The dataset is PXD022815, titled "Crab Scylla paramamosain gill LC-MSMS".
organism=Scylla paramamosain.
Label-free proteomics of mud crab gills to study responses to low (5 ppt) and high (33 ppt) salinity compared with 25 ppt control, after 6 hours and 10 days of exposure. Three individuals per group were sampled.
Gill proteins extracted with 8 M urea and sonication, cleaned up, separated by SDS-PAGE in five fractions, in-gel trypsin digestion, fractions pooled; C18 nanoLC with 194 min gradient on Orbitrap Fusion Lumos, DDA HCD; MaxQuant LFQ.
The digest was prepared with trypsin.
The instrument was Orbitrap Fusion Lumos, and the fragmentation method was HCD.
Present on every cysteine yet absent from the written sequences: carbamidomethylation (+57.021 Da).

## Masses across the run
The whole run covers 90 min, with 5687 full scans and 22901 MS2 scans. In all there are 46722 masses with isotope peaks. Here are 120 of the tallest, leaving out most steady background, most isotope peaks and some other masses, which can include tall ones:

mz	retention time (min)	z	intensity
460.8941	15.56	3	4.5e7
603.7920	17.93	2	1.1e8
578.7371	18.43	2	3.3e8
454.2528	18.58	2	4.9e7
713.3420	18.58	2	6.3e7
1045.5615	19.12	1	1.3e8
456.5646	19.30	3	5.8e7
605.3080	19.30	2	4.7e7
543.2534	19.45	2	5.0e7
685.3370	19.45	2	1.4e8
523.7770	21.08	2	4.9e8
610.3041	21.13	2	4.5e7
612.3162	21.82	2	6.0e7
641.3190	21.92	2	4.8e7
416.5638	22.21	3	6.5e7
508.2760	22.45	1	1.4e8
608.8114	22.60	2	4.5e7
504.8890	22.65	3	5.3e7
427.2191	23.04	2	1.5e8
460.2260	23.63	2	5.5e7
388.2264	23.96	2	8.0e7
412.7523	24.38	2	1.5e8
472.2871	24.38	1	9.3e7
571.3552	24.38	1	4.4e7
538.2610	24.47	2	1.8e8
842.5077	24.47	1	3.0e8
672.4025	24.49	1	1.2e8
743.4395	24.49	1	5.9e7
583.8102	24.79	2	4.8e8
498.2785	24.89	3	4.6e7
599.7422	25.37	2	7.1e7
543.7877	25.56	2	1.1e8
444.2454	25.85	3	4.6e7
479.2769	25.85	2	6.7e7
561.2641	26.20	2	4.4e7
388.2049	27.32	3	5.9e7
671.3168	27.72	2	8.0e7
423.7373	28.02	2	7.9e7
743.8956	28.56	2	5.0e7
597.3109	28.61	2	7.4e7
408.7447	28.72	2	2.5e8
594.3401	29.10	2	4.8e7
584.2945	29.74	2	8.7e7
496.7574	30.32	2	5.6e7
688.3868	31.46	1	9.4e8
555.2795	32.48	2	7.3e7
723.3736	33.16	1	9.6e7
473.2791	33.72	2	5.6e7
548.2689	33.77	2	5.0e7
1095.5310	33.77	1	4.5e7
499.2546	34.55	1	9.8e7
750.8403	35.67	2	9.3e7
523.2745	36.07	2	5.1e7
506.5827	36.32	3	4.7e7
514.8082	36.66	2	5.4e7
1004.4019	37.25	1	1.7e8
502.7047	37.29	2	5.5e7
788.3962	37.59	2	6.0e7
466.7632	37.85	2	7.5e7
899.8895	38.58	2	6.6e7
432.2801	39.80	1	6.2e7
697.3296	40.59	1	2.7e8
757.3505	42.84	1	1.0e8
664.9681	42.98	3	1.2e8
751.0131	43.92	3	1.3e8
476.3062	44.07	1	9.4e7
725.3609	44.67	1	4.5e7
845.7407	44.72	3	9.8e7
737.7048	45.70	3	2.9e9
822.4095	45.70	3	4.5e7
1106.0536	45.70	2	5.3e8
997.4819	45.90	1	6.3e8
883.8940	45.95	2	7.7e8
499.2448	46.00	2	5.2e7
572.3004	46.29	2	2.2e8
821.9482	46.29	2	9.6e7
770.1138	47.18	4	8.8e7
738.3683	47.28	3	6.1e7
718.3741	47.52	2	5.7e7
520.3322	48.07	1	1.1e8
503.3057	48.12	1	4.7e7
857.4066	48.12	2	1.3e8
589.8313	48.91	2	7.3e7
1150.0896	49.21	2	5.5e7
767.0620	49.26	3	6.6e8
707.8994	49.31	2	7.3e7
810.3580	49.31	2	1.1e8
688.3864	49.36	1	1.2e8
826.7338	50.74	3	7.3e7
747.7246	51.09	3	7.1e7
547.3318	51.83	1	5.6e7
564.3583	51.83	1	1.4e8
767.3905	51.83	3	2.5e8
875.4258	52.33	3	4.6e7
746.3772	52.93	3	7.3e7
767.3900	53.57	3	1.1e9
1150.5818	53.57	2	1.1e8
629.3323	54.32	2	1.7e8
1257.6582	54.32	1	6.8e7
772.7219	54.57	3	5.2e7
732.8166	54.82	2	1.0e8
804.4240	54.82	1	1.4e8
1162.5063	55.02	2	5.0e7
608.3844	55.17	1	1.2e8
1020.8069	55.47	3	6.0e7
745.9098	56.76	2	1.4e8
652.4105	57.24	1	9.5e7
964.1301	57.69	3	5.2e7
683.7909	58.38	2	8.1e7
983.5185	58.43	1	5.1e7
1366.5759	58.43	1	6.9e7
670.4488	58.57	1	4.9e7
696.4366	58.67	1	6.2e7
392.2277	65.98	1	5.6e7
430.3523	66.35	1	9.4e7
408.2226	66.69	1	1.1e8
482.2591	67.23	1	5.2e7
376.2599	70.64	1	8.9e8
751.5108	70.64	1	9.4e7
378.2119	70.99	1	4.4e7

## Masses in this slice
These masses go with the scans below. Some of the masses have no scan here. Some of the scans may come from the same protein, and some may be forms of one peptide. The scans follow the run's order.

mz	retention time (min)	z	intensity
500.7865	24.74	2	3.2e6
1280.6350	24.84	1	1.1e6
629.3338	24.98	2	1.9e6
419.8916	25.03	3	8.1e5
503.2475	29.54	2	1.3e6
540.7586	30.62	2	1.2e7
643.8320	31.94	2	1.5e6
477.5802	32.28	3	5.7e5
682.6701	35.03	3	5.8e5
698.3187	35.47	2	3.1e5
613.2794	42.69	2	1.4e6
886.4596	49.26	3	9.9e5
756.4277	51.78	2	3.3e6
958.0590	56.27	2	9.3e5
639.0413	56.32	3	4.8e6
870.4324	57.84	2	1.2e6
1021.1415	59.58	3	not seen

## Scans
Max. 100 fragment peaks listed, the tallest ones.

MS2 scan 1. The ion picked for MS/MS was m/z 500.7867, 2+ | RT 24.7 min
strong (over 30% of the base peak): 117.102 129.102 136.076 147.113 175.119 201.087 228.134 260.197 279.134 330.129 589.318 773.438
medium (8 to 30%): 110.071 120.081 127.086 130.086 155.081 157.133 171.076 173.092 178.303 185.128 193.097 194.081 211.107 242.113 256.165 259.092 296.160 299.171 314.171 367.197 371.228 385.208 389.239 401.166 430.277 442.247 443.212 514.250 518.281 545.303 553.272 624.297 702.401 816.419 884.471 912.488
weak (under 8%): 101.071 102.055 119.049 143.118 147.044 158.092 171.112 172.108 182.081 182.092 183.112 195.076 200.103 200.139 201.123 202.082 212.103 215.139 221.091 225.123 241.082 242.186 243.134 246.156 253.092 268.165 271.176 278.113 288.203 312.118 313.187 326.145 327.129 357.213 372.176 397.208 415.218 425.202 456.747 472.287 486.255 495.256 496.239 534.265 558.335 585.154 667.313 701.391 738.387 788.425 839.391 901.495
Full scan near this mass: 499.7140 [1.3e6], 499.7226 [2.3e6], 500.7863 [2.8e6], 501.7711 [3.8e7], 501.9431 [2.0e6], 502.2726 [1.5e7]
Top candidate: VQAIAEELK (firm, 99%)
From: Dehydrogenase/reductase SDR family member 11 (O3P69_002112, A0AAW0V593)
Interpreted peaks: 330.129 -> int AEE, 228.134 -> b2, 773.438 -> y7, 589.318 -> y5, 260.197 -> y2, 147.113 -> y1, 129.102 -> y1-18, 211.107 -> b2-17, 371.228 -> y3-18, 702.401 -> y6, 518.281 -> y4, 299.171 -> b3, 443.212 -> int IAEE, 130.086 -> y1-17, 389.239 -> y3, 256.165 -> int AIA, 296.160 -> int IAE-18, 884.471 -> y8-17, 385.208 -> int AIAE, 442.247 -> y8-18^2, 314.171 -> int IAE, 200.139 -> a2, 313.187 -> int QAI, 242.186 -> y2-18, 101.071 -> imm(Q), 312.118 -> int AEE-18, 102.055 -> imm(E), 901.495 -> y8, 372.176 -> int EEL, 271.176 -> a3

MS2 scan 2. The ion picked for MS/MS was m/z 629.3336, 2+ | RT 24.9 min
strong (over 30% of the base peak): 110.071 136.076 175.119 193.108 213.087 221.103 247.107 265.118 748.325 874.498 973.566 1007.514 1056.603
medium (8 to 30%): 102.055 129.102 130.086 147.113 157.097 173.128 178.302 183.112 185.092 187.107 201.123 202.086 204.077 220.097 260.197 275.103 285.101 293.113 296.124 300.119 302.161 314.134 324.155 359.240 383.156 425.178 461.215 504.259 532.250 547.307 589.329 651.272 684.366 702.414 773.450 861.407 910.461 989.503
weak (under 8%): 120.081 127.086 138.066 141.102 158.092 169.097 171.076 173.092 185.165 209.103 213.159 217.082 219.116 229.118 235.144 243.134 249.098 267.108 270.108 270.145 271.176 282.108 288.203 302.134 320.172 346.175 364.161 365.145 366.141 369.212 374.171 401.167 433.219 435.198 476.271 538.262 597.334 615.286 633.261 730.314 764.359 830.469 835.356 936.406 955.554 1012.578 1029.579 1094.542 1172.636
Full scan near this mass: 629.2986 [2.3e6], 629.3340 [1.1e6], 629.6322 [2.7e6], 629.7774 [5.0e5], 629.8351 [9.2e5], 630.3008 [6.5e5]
Top candidate: HM[Oxidation]VTALTEALR (firm, 99%)
From: Dehydrogenase/reductase SDR family member 11 (O3P69_002112, A0AAW0V593)
Interpreted peaks: 110.071 -> imm(H), 973.566 -> y9, 1056.603 -> y10-64, 874.498 -> y8, 221.103 -> b2-64, 175.119 -> y1, 773.450 -> y7, 285.101 -> b2, 359.240 -> y3, 702.414 -> y6, 102.055 -> imm(E), 589.329 -> y5, 288.203 -> y2, 158.092 -> y1-17, 320.172 -> b3-64, 302.134 -> int TEA, 597.334 -> prec-64^2, 955.554 -> y9-18, 271.176 -> y2-17

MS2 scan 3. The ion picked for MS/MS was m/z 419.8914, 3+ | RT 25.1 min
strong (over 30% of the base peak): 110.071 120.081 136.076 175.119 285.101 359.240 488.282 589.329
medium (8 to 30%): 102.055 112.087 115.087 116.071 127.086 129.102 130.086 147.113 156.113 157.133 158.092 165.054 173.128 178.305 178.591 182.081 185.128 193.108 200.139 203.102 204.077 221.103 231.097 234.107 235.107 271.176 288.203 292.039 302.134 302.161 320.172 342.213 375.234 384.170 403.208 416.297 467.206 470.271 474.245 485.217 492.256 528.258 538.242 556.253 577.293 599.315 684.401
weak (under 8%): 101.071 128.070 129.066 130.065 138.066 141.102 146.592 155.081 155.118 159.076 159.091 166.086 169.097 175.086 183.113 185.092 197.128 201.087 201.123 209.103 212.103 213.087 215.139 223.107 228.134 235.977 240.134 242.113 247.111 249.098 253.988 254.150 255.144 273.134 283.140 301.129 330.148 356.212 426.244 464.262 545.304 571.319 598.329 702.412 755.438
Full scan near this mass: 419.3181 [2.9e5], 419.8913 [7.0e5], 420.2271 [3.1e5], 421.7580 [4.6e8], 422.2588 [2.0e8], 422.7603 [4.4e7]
Same neutral mass as scan 2, in a different charge state and at about the same time. The peaks in common include scan 2's b2, y1, y2, y3, y5 and y6.
Top candidate: HM[Oxidation]VTALTEALR (firm, 99%)
From: Dehydrogenase/reductase SDR family member 11 (O3P69_002112, A0AAW0V593)
Interpreted peaks: 110.071 -> imm(H), 175.119 -> y1, 589.329 -> y5, 359.240 -> y3, 488.282 -> y4, 285.101 -> b2, 288.203 -> y2, 221.103 -> b2-64, 556.253 -> b5, 467.206 -> b4-18, 158.092 -> y1-17, 271.176 -> y2-17, 231.097 -> int TE, 157.133 -> int AL-28, 302.134 -> int TEA, 203.102 -> int TE-28, 538.242 -> b5-18, 234.107 -> b4-18^2, 492.256 -> b5-64, 528.258 -> a5, 173.128 -> int VT-28, 470.271 -> y4-18, 384.170 -> b3, 485.217 -> b4, 342.213 -> y3-17, 185.128 -> int AL, 112.087 -> imm(R-17), 320.172 -> b3-64, 102.055 -> imm(E), 684.401 -> y6-18, 183.113 -> int VT-18, 197.128 -> int LT-18, 702.412 -> y6, 213.087 -> int TE-18, 247.111 -> int M[Oxidation]V, 201.087 -> int EA, 755.438 -> y7-18, 571.319 -> y5-18, 215.139 -> int LT, 201.123 -> int VT

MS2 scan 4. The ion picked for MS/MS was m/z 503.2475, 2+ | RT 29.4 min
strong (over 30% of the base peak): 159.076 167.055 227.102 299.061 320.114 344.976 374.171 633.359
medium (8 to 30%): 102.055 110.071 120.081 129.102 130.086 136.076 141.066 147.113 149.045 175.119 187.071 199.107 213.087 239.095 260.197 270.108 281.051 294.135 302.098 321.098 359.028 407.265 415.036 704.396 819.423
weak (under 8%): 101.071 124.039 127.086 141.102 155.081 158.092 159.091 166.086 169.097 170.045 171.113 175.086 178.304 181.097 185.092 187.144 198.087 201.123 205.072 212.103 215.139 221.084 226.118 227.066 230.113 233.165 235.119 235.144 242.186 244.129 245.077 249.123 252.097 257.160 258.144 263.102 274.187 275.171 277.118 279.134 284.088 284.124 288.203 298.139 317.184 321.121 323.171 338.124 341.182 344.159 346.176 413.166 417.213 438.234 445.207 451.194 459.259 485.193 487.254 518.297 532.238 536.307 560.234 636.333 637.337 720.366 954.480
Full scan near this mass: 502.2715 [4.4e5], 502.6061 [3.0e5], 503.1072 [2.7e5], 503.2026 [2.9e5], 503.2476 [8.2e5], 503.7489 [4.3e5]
Top candidate: GEDAPEFLK (firm, 99%)
From: Clotting protein (A0A3G1VUM8)
Interpreted peaks: 159.076 -> a2, 374.171 -> int PEF, 633.359 -> y5, 187.071 -> b2, 407.265 -> y3, 302.098 -> b3, 129.102 -> y1-18, 147.113 -> y1, 120.081 -> imm(F), 102.055 -> imm(E), 260.197 -> y2, 819.423 -> y7, 130.086 -> y1-17, 704.396 -> y6, 317.184 -> y5^2, 413.166 -> int EDAP, 487.254 -> int PEFL, 536.307 -> y4, 284.088 -> b3-18, 298.139 -> int APE, 445.207 -> int APEF, 284.124 -> int DAP, 518.297 -> y4-18, 242.186 -> y2-18

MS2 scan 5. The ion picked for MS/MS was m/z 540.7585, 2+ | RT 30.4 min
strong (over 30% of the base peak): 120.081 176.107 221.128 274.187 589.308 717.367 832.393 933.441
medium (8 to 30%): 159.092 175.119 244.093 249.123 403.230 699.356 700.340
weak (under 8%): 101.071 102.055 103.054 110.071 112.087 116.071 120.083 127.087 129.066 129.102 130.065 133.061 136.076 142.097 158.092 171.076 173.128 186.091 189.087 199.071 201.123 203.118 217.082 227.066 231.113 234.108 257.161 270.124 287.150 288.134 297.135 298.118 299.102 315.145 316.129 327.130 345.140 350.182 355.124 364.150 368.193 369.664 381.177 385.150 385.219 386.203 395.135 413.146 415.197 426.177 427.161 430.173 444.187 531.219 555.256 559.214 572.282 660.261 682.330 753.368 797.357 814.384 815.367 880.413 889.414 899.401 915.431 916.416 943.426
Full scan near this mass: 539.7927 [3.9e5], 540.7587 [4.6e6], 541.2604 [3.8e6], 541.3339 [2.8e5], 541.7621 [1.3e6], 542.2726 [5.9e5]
Top candidate: FTDQWEVR (firm, 99%)
From: Clotting protein (A0A3G1VUM8)
Interpreted peaks: 120.081 -> imm(F), 832.393 -> y6, 717.367 -> y5, 933.441 -> y7, 274.187 -> y2, 589.308 -> y4, 221.128 -> a2, 175.119 -> y1, 700.340 -> y5-17, 403.230 -> y3, 244.093 -> int DQ, 699.356 -> y5-18, 249.123 -> b2, 159.092 -> imm(W), 231.113 -> b2-18, 257.161 -> y2-17, 316.129 -> int WE, 915.431 -> y7-18, 815.367 -> y6-17, 158.092 -> y1-17, 559.214 -> int DQWE, 572.282 -> y4-17, 217.082 -> int TD, 345.140 -> int TDQ, 430.173 -> int DQW, 298.118 -> int WE-18, 101.071 -> imm(Q), 350.182 -> y5-18^2, 385.219 -> y3-18, 814.384 -> y6-18, 386.203 -> y3-17, 531.219 -> int TDQW, 189.087 -> int TD-28, 444.187 -> int QWE, 199.071 -> int TD-18, 916.416 -> y7-17, 426.177 -> int QWE-18, 287.150 -> int QW-28, 315.145 -> int QW, 327.130 -> int TDQ-18, 288.134 -> int WE-28, 415.197 -> int WEV, 364.150 -> b3, 102.055 -> imm(E), 112.087 -> imm(R-17)

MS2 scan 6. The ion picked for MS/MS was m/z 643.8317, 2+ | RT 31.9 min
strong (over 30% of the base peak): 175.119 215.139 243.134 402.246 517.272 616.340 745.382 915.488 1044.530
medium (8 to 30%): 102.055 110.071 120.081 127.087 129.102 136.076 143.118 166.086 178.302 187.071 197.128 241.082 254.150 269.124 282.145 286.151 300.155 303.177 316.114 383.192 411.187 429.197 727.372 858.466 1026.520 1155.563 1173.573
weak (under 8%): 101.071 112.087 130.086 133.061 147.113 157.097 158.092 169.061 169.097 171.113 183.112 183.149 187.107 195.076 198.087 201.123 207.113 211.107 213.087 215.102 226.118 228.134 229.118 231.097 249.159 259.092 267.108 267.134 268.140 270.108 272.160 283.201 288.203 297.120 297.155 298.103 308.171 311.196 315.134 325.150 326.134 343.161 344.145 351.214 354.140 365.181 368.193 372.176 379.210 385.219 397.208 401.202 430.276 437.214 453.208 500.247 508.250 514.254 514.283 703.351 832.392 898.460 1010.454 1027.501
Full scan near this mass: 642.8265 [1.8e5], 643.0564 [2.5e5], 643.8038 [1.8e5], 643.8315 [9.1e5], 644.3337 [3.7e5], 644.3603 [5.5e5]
Top candidate: LEEGIEVDVQR (firm, 99%)
From: Clotting protein (A0A3G1VUM8)
Interpreted peaks: 745.382 -> y6, 215.139 -> a2, 915.488 -> y8, 402.246 -> y3, 1044.530 -> y9, 243.134 -> b2, 616.340 -> y5, 175.119 -> y1, 517.272 -> y4, 1026.520 -> y9-18, 286.151 -> y2-17, 858.466 -> y7, 102.055 -> imm(E), 1173.573 -> y10, 727.372 -> y6-18, 187.071 -> int EG, 300.155 -> int EGI, 303.177 -> y2, 143.118 -> int GI-28, 316.114 -> int EEG, 241.082 -> int EE-18, 429.197 -> b4, 1155.563 -> y10-18, 411.187 -> b4-18, 282.145 -> int EGI-18, 298.103 -> int EEG-18, 171.113 -> int GI, 326.134 -> int EVD-18, 344.145 -> int EVD, 231.097 -> int EE-28, 158.092 -> y1-17, 385.219 -> y3-17, 259.092 -> int EE, 201.123 -> int EV-28, 228.134 -> int VQ, 101.071 -> imm(Q), 500.247 -> y4-17, 187.107 -> int VD-28, 211.107 -> int EV-18, 1027.501 -> y9-17, 169.061 -> int EG-18, 112.087 -> imm(R-17), 215.102 -> int VD, 401.202 -> a4, 229.118 -> int EV, 343.161 -> int DVQ, 898.460 -> y8-17, 372.176 -> b3, 514.254 -> y9-17^2

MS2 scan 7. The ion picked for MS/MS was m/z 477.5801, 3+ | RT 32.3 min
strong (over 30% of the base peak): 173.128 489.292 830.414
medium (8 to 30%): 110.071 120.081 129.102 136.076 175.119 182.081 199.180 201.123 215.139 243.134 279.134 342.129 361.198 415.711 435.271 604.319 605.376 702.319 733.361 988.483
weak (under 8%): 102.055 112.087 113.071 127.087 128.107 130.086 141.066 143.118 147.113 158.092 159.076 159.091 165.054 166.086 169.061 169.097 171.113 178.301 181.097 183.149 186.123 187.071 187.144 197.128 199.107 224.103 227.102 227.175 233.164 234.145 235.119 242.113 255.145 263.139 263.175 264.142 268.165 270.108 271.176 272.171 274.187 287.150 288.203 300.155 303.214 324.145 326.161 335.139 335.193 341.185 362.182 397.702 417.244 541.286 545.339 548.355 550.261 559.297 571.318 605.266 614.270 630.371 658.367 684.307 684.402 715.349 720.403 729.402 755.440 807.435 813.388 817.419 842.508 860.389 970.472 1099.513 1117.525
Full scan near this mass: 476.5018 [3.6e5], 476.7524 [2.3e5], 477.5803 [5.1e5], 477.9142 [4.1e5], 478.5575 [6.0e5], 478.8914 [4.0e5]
Top candidate: SLLEGTPEDWRK (firm, 99%)
From: Dehydrogenase/reductase SDR family member 11 (O3P69_002112, A0AAW0V593)
Interpreted peaks: 173.128 -> a2, 830.414 -> y6, 489.292 -> y3, 415.711 -> y6^2, 201.123 -> b2, 129.102 -> y1-18, 604.319 -> y4, 988.483 -> y8, 733.361 -> y5, 342.129 -> int PED, 159.091 -> imm(W), 147.113 -> y1, 300.155 -> int LEG, 102.055 -> imm(E), 130.086 -> y1-17, 1117.525 -> y9, 970.472 -> y8-18, 303.214 -> y2, 684.307 -> int PEDWR, 550.261 -> y9-18^2, 715.349 -> y5-18, 112.087 -> imm(R-17), 813.388 -> y6-17, 1099.513 -> y9-18

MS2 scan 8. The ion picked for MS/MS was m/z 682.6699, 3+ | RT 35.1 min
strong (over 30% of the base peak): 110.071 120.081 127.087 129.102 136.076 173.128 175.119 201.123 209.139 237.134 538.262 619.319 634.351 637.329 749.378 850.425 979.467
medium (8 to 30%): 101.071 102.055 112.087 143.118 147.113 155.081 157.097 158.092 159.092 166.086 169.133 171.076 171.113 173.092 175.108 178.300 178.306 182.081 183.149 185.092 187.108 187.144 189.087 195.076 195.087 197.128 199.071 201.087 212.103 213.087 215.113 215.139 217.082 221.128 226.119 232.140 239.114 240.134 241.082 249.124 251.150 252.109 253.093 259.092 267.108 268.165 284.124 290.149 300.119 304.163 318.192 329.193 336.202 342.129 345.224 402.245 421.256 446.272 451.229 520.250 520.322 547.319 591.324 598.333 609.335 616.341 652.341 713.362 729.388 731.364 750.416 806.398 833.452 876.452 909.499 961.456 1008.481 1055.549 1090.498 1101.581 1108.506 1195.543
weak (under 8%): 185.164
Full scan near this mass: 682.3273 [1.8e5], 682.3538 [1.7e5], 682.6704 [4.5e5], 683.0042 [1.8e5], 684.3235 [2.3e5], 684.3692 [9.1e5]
Top candidate: HVVDSVLTSEETDSTTLGR (firm, 99%)
From: Clotting protein (A0A3G1VUM8)
Interpreted peaks: 110.071 -> imm(H), 634.351 -> y6, 175.119 -> y1, 637.329 -> b6, 237.134 -> b2, 619.319 -> b6-18, 850.425 -> y8, 209.139 -> a2, 538.262 -> b5, 979.467 -> y9, 749.378 -> y7, 232.140 -> y2, 520.250 -> b5-18, 750.416 -> b7, 171.076 -> int TS-18, 102.055 -> imm(E), 158.092 -> y1-17, 451.229 -> b4, 217.082 -> int SE, 1195.543 -> y11, 189.087 -> int TS, 961.456 -> y9-18, 318.192 -> b3-18, 609.335 -> a6, 547.319 -> y5, 259.092 -> int EE, 446.272 -> y4, 197.128 -> int LT-18, 345.224 -> y3, 215.139 -> int LT, 1108.506 -> y10, 336.202 -> b3, 616.341 -> y6-18, 731.364 -> y7-18, 215.113 -> y2-17, 241.082 -> int EE-18, 833.452 -> b8-18, 143.118 -> int LG-28, 171.113 -> int LG, 226.119 -> b4^2, 1090.498 -> y10-18, 199.071 -> int SE-18, 112.087 -> imm(R-17), 187.144 -> int LT-28, 187.108 -> int SV

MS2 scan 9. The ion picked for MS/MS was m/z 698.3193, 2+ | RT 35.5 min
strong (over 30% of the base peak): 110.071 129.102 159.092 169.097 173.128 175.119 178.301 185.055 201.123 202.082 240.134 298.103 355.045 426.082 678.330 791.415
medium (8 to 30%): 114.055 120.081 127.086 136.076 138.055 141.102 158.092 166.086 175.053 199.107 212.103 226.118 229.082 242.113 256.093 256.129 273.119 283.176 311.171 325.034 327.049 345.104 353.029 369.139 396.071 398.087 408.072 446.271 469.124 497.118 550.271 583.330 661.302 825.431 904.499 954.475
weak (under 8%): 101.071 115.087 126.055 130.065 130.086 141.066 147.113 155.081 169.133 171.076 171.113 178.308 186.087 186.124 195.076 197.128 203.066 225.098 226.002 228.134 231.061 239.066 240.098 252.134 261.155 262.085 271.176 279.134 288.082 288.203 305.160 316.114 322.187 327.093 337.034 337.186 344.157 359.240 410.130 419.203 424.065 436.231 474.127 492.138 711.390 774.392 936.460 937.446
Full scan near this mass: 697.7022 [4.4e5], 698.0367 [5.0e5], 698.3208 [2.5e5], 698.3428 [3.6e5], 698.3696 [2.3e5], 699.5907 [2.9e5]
Top candidate: DDGGM[Oxidation]ILQNNFR (firm, 99%)
From: Carbonic anhydrase (O3P69_006338, A0AAW0U2T6)
Interpreted peaks: 791.415 -> y6, 175.119 -> y1, 678.330 -> y5, 904.499 -> y7, 120.081 -> imm(F), 345.104 -> b4, 550.271 -> y4, 158.092 -> y1-17, 661.302 -> y5-17, 101.071 -> imm(Q), 231.061 -> b2, 288.082 -> b3, 203.066 -> a2, 492.138 -> b5, 322.187 -> y2, 419.203 -> y3-17, 327.093 -> b4-18, 305.160 -> y2-17, 436.231 -> y3, 774.392 -> y6-17, 474.127 -> b5-18

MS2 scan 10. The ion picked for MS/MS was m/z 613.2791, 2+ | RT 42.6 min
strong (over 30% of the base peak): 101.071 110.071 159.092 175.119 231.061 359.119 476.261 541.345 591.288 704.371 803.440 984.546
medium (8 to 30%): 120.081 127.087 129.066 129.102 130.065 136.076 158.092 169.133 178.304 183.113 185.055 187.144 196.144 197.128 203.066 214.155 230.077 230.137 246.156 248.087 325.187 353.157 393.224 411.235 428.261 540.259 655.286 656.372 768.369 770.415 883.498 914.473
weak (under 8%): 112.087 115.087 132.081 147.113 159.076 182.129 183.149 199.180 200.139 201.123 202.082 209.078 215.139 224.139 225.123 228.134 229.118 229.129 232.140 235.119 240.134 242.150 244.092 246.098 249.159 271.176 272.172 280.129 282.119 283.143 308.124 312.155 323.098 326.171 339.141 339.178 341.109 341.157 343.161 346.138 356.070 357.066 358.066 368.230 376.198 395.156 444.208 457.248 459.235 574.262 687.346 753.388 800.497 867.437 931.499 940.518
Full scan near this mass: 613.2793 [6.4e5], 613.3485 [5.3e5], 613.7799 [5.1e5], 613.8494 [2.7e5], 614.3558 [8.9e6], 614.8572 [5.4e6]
Top candidate: DDQVLDM[Oxidation]FAR (firm, 99%)
From: Dehydrogenase/reductase SDR family member 11 (O3P69_002112, A0AAW0V593)
Interpreted peaks: 704.371 -> y6-64, 476.261 -> y4-64, 803.440 -> y7-64, 591.288 -> y5-64, 175.119 -> y1, 231.061 -> b2, 359.119 -> b3, 101.071 -> imm(Q), 120.081 -> imm(F), 768.369 -> y6, 203.066 -> a2, 655.286 -> y5, 540.259 -> y4, 246.156 -> y2, 393.224 -> y3, 158.092 -> y1-17, 341.109 -> b3-18, 229.129 -> y2-17, 867.437 -> y7, 343.161 -> int DQV, 376.198 -> y3-17, 931.499 -> y8-64, 112.087 -> imm(R-17)

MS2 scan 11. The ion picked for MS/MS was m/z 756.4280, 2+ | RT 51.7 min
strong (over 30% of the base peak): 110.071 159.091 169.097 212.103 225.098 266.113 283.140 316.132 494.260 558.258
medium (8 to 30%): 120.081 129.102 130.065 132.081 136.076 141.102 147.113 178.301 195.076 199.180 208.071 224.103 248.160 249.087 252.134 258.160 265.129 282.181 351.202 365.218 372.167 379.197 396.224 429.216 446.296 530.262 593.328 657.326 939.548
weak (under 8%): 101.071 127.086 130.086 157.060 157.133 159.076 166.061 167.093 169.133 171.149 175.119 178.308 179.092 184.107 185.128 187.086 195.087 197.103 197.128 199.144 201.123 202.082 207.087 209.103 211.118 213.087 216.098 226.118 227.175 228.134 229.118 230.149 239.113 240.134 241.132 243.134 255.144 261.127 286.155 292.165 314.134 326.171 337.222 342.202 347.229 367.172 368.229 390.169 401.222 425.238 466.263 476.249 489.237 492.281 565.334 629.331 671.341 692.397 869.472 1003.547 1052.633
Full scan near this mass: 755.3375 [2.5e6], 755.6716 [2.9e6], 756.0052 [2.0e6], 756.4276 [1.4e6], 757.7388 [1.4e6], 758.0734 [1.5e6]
Top candidate: NPALLPAM[Oxidation]LEVVTK (firm, 99%)
From: Clotting protein (A0A3G1VUM8)
Interpreted peaks: 212.103 -> b2, 283.140 -> b3, 266.113 -> b3-17, 316.132 -> int PAM[Oxidation], 558.258 -> int PAM[Oxidation]LE, 939.548 -> y9-64, 195.076 -> b2-17, 282.181 -> int PAL, 396.224 -> b4, 657.326 -> int PAM[Oxidation]LEV, 379.197 -> b4-17, 429.216 -> int LPAM[Oxidation], 265.129 -> b3-18, 248.160 -> y2, 129.102 -> y1-18, 147.113 -> y1, 446.296 -> y4, 130.086 -> y1-17, 347.229 -> y3, 1003.547 -> y9, 390.169 -> int M[Oxidation]LE, 1052.633 -> y10-64, 342.202 -> int LEV, 368.229 -> a4, 184.107 -> a2, 230.149 -> y2-18, 489.237 -> int M[Oxidation]LEV, 255.144 -> a3, 492.281 -> b5-17

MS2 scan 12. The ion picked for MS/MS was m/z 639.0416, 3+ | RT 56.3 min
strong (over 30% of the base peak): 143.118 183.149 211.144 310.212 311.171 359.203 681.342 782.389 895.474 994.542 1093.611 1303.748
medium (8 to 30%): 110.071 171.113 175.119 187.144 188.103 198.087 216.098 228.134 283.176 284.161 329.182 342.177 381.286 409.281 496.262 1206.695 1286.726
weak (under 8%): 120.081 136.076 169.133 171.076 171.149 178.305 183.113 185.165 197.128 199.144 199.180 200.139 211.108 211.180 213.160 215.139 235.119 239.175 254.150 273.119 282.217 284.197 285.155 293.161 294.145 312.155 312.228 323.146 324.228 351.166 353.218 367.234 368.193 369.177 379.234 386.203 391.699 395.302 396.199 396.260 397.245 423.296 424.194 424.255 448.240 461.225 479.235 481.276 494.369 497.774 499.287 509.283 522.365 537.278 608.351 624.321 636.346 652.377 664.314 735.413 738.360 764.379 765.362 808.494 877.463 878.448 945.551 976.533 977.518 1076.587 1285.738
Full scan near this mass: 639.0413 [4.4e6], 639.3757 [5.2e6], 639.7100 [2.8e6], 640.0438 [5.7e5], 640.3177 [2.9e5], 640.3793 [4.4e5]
Top candidate: GIINTIPLVVLTGQHPSR (firm, 99%)
From: Clotting protein (A0A3G1VUM8)
Interpreted peaks: 211.144 -> int IP, 994.542 -> y9, 895.474 -> y8, 1303.748 -> y12, 782.389 -> y7, 143.118 -> a2, 310.212 -> int PLV, 183.149 -> int IP-28, 1093.611 -> y10, 681.342 -> y6, 311.171 -> int INT-18, 359.203 -> y3, 228.134 -> int IN, 216.098 -> int NT, 198.087 -> int NT-18, 329.182 -> int INT, 409.281 -> int PLVV, 171.113 -> b2, 1206.695 -> y11, 496.262 -> y4, 188.103 -> int NT-28, 110.071 -> imm(H), 175.119 -> y1, 187.144 -> int TI-28, 342.177 -> y3-17, 1286.726 -> y12-17, 213.160 -> int LV, 878.448 -> y8-17, 977.518 -> y9-17, 481.276 -> b5-18, 199.144 -> int VV, 424.194 -> int TGQH, 171.149 -> int VV-28, 765.362 -> y7-17, 185.165 -> int LV-28, 235.119 -> int HP, 522.365 -> int PLVVL, 284.197 -> b3, 624.321 -> y5, 479.235 -> y4-17, 423.296 -> int IPLV, 323.146 -> int GQH, 215.139 -> int TI, 1076.587 -> y10-17, 197.128 -> int TI-18, 499.287 -> b5, 976.533 -> y9-18, 324.228 -> int IPL, 664.314 -> y6-17, 391.699 -> y7^2, 877.463 -> y8-18, 652.377 -> y12^2, 312.228 -> int LVV, 448.240 -> y8^2, 764.379 -> y7-18, 200.139 -> int IN-28, 1285.738 -> y12-18, 497.774 -> y9^2

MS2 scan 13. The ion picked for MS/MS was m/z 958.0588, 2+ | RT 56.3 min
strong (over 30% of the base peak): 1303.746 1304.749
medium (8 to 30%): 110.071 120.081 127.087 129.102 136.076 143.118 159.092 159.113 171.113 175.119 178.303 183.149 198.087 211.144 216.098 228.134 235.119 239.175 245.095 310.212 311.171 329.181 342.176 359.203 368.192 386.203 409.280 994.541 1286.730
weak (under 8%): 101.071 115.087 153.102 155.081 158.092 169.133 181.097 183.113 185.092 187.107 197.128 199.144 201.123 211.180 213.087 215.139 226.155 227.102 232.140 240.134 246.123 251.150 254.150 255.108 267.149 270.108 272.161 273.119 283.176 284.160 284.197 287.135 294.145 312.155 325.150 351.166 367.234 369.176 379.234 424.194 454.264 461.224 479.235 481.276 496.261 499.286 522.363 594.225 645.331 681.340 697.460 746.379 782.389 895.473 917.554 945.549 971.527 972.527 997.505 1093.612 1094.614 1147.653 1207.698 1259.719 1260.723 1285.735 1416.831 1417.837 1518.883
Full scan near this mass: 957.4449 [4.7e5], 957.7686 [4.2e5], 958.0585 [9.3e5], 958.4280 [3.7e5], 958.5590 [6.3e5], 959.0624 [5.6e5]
The same neutral mass as scan 12, at another charge and at about the same time. Recurring here: that scan's y3, y4, y6, y7, y8, y9, y10 and y12.
Top candidate: GIINTIPLVVLTGQHPSR (firm, 99%)
From: Clotting protein (A0A3G1VUM8)
Interpreted peaks: 1303.746 -> y12, 311.171 -> int INT-18, 110.071 -> imm(H), 310.212 -> int PLV, 175.119 -> y1, 359.203 -> y3, 143.118 -> a2, 409.280 -> int PLVV, 994.541 -> y9, 329.181 -> int INT, 1286.730 -> y12-17, 171.113 -> b2, 342.176 -> y3-17, 481.276 -> b5-18, 895.473 -> y8, 1094.614 -> y10 isotope, 284.197 -> b3, 254.150 -> int LTG-18, 782.389 -> y7, 681.340 -> y6, 1093.612 -> y10, 479.235 -> y4-17, 287.135 -> int TGQ, 496.261 -> y4, 522.363 -> int PLVVL, 499.286 -> b5, 158.092 -> y1-17, 153.102 -> b2-18, 101.071 -> imm(Q), 424.194 -> int TGQH, 1416.831 -> y13, 272.161 -> int LTG, 1285.735 -> y12-18

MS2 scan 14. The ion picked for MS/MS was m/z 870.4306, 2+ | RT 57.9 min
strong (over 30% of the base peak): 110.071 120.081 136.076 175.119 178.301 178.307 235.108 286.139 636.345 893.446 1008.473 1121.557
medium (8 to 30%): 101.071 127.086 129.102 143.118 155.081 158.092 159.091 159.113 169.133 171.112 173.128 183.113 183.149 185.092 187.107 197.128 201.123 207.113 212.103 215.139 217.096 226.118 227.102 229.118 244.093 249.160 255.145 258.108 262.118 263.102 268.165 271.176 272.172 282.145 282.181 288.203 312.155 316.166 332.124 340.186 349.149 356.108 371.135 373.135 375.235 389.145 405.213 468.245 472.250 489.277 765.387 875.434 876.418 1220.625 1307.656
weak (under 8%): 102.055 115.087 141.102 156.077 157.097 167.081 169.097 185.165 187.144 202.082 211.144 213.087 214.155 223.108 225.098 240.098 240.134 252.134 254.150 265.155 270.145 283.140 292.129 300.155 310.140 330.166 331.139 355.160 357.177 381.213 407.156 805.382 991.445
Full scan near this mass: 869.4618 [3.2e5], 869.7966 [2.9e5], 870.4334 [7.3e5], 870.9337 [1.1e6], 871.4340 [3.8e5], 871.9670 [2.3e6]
Top candidate: LGDFSVIDQEFNSIR (firm, 99%)
From: SHSP domain-containing protein (O3P69_002130, A0AAW0V4Z8)
Interpreted peaks: 120.081 -> imm(F), 893.446 -> y7, 175.119 -> y1, 286.139 -> b3, 1008.473 -> y8, 1121.557 -> y9, 235.108 -> int FS, 636.345 -> y5, 1307.656 -> y11, 876.418 -> y7-17, 244.093 -> int DQ, 173.128 -> int SI-28, 1220.625 -> y10, 201.123 -> int SI, 373.135 -> int DQE, 217.096 -> int FS-18, 171.112 -> b2, 489.277 -> y4, 229.118 -> int ID, 375.235 -> y3, 288.203 -> y2, 187.107 -> int SV, 875.434 -> y7-18, 765.387 -> y6, 472.250 -> y4-17, 271.176 -> y2-17, 159.113 -> int SV-28, 183.113 -> int SI-18, 158.092 -> y1-17, 101.071 -> imm(Q), 262.118 -> int FN, 207.113 -> int FS-28, 349.149 -> int FNS, 143.118 -> a2, 263.102 -> int DF, 258.108 -> int QE, 240.098 -> int QE-18, 805.382 -> y14-17^2, 331.139 -> int FNS-18, 102.055 -> imm(E), 407.156 -> int GDFS, 169.097 -> int SV-18, 202.082 -> int NS, 357.177 -> int IDQ, 991.445 -> y8-17

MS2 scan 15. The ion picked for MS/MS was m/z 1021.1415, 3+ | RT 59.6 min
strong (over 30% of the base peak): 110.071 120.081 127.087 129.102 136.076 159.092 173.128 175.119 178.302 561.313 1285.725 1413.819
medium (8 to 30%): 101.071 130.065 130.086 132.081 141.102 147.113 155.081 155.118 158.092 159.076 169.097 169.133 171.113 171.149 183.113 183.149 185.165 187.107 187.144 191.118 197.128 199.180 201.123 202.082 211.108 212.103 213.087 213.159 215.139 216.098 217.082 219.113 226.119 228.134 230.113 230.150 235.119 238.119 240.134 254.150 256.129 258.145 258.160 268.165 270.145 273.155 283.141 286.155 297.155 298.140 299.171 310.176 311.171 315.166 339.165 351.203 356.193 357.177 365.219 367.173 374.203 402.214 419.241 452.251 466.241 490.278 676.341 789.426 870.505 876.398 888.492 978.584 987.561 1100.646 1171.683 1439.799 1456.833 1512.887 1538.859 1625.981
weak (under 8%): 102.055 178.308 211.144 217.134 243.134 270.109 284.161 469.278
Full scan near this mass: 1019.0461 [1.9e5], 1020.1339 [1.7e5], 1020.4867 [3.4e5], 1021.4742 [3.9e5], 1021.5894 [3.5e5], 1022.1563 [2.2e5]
Top candidate: none found

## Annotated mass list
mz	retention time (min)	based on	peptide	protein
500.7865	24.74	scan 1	VQAIAEELK	Dehydrogenase/reductase SDR family member 11 (A0AAW0V593)
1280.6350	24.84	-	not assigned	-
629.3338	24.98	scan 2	HM[Oxidation]VTALTEALR	Dehydrogenase/reductase SDR family member 11 (A0AAW0V593)
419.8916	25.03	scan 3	HM[Oxidation]VTALTEALR	Dehydrogenase/reductase SDR family member 11 (A0AAW0V593)
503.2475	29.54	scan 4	GEDAPEFLK	Clotting protein (A0A3G1VUM8)
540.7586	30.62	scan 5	FTDQWEVR	Clotting protein (A0A3G1VUM8)
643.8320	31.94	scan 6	LEEGIEVDVQR	Clotting protein (A0A3G1VUM8)
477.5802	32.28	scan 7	SLLEGTPEDWRK	Dehydrogenase/reductase SDR family member 11 (A0AAW0V593)
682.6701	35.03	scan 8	HVVDSVLTSEETDSTTLGR	Clotting protein (A0A3G1VUM8)
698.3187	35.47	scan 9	DDGGM[Oxidation]ILQNNFR	Carbonic anhydrase (A0AAW0U2T6)
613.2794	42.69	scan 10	DDQVLDM[Oxidation]FAR	Dehydrogenase/reductase SDR family member 11 (A0AAW0V593)
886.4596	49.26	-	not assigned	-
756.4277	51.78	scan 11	NPALLPAM[Oxidation]LEVVTK	Clotting protein (A0A3G1VUM8)
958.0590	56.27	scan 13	GIINTIPLVVLTGQHPSR	Clotting protein (A0A3G1VUM8)
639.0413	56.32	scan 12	GIINTIPLVVLTGQHPSR	Clotting protein (A0A3G1VUM8)
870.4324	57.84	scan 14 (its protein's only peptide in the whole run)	LGDFSVIDQEFNSIR	SHSP domain-containing protein (A0AAW0V4Z8) (rests on one peptide)
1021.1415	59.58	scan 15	not assigned	-

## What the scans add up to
- Scans 1, 2, 3, 7 and 10: 4 peptides of Dehydrogenase/reductase SDR family member 11 (O3P69_002112, A0AAW0V593). These scans cover residues 43-51, 67-76, 98-109 and 163-173 of its 251 residues.
- Scans 4, 5, 6, 8, 11, 12 and 13: 6 peptides of Clotting protein (A0A3G1VUM8). These scans cover residues 133-150, 185-195, 386-394, 472-485, 957-975 and 1415-1422 of its 1537 residues.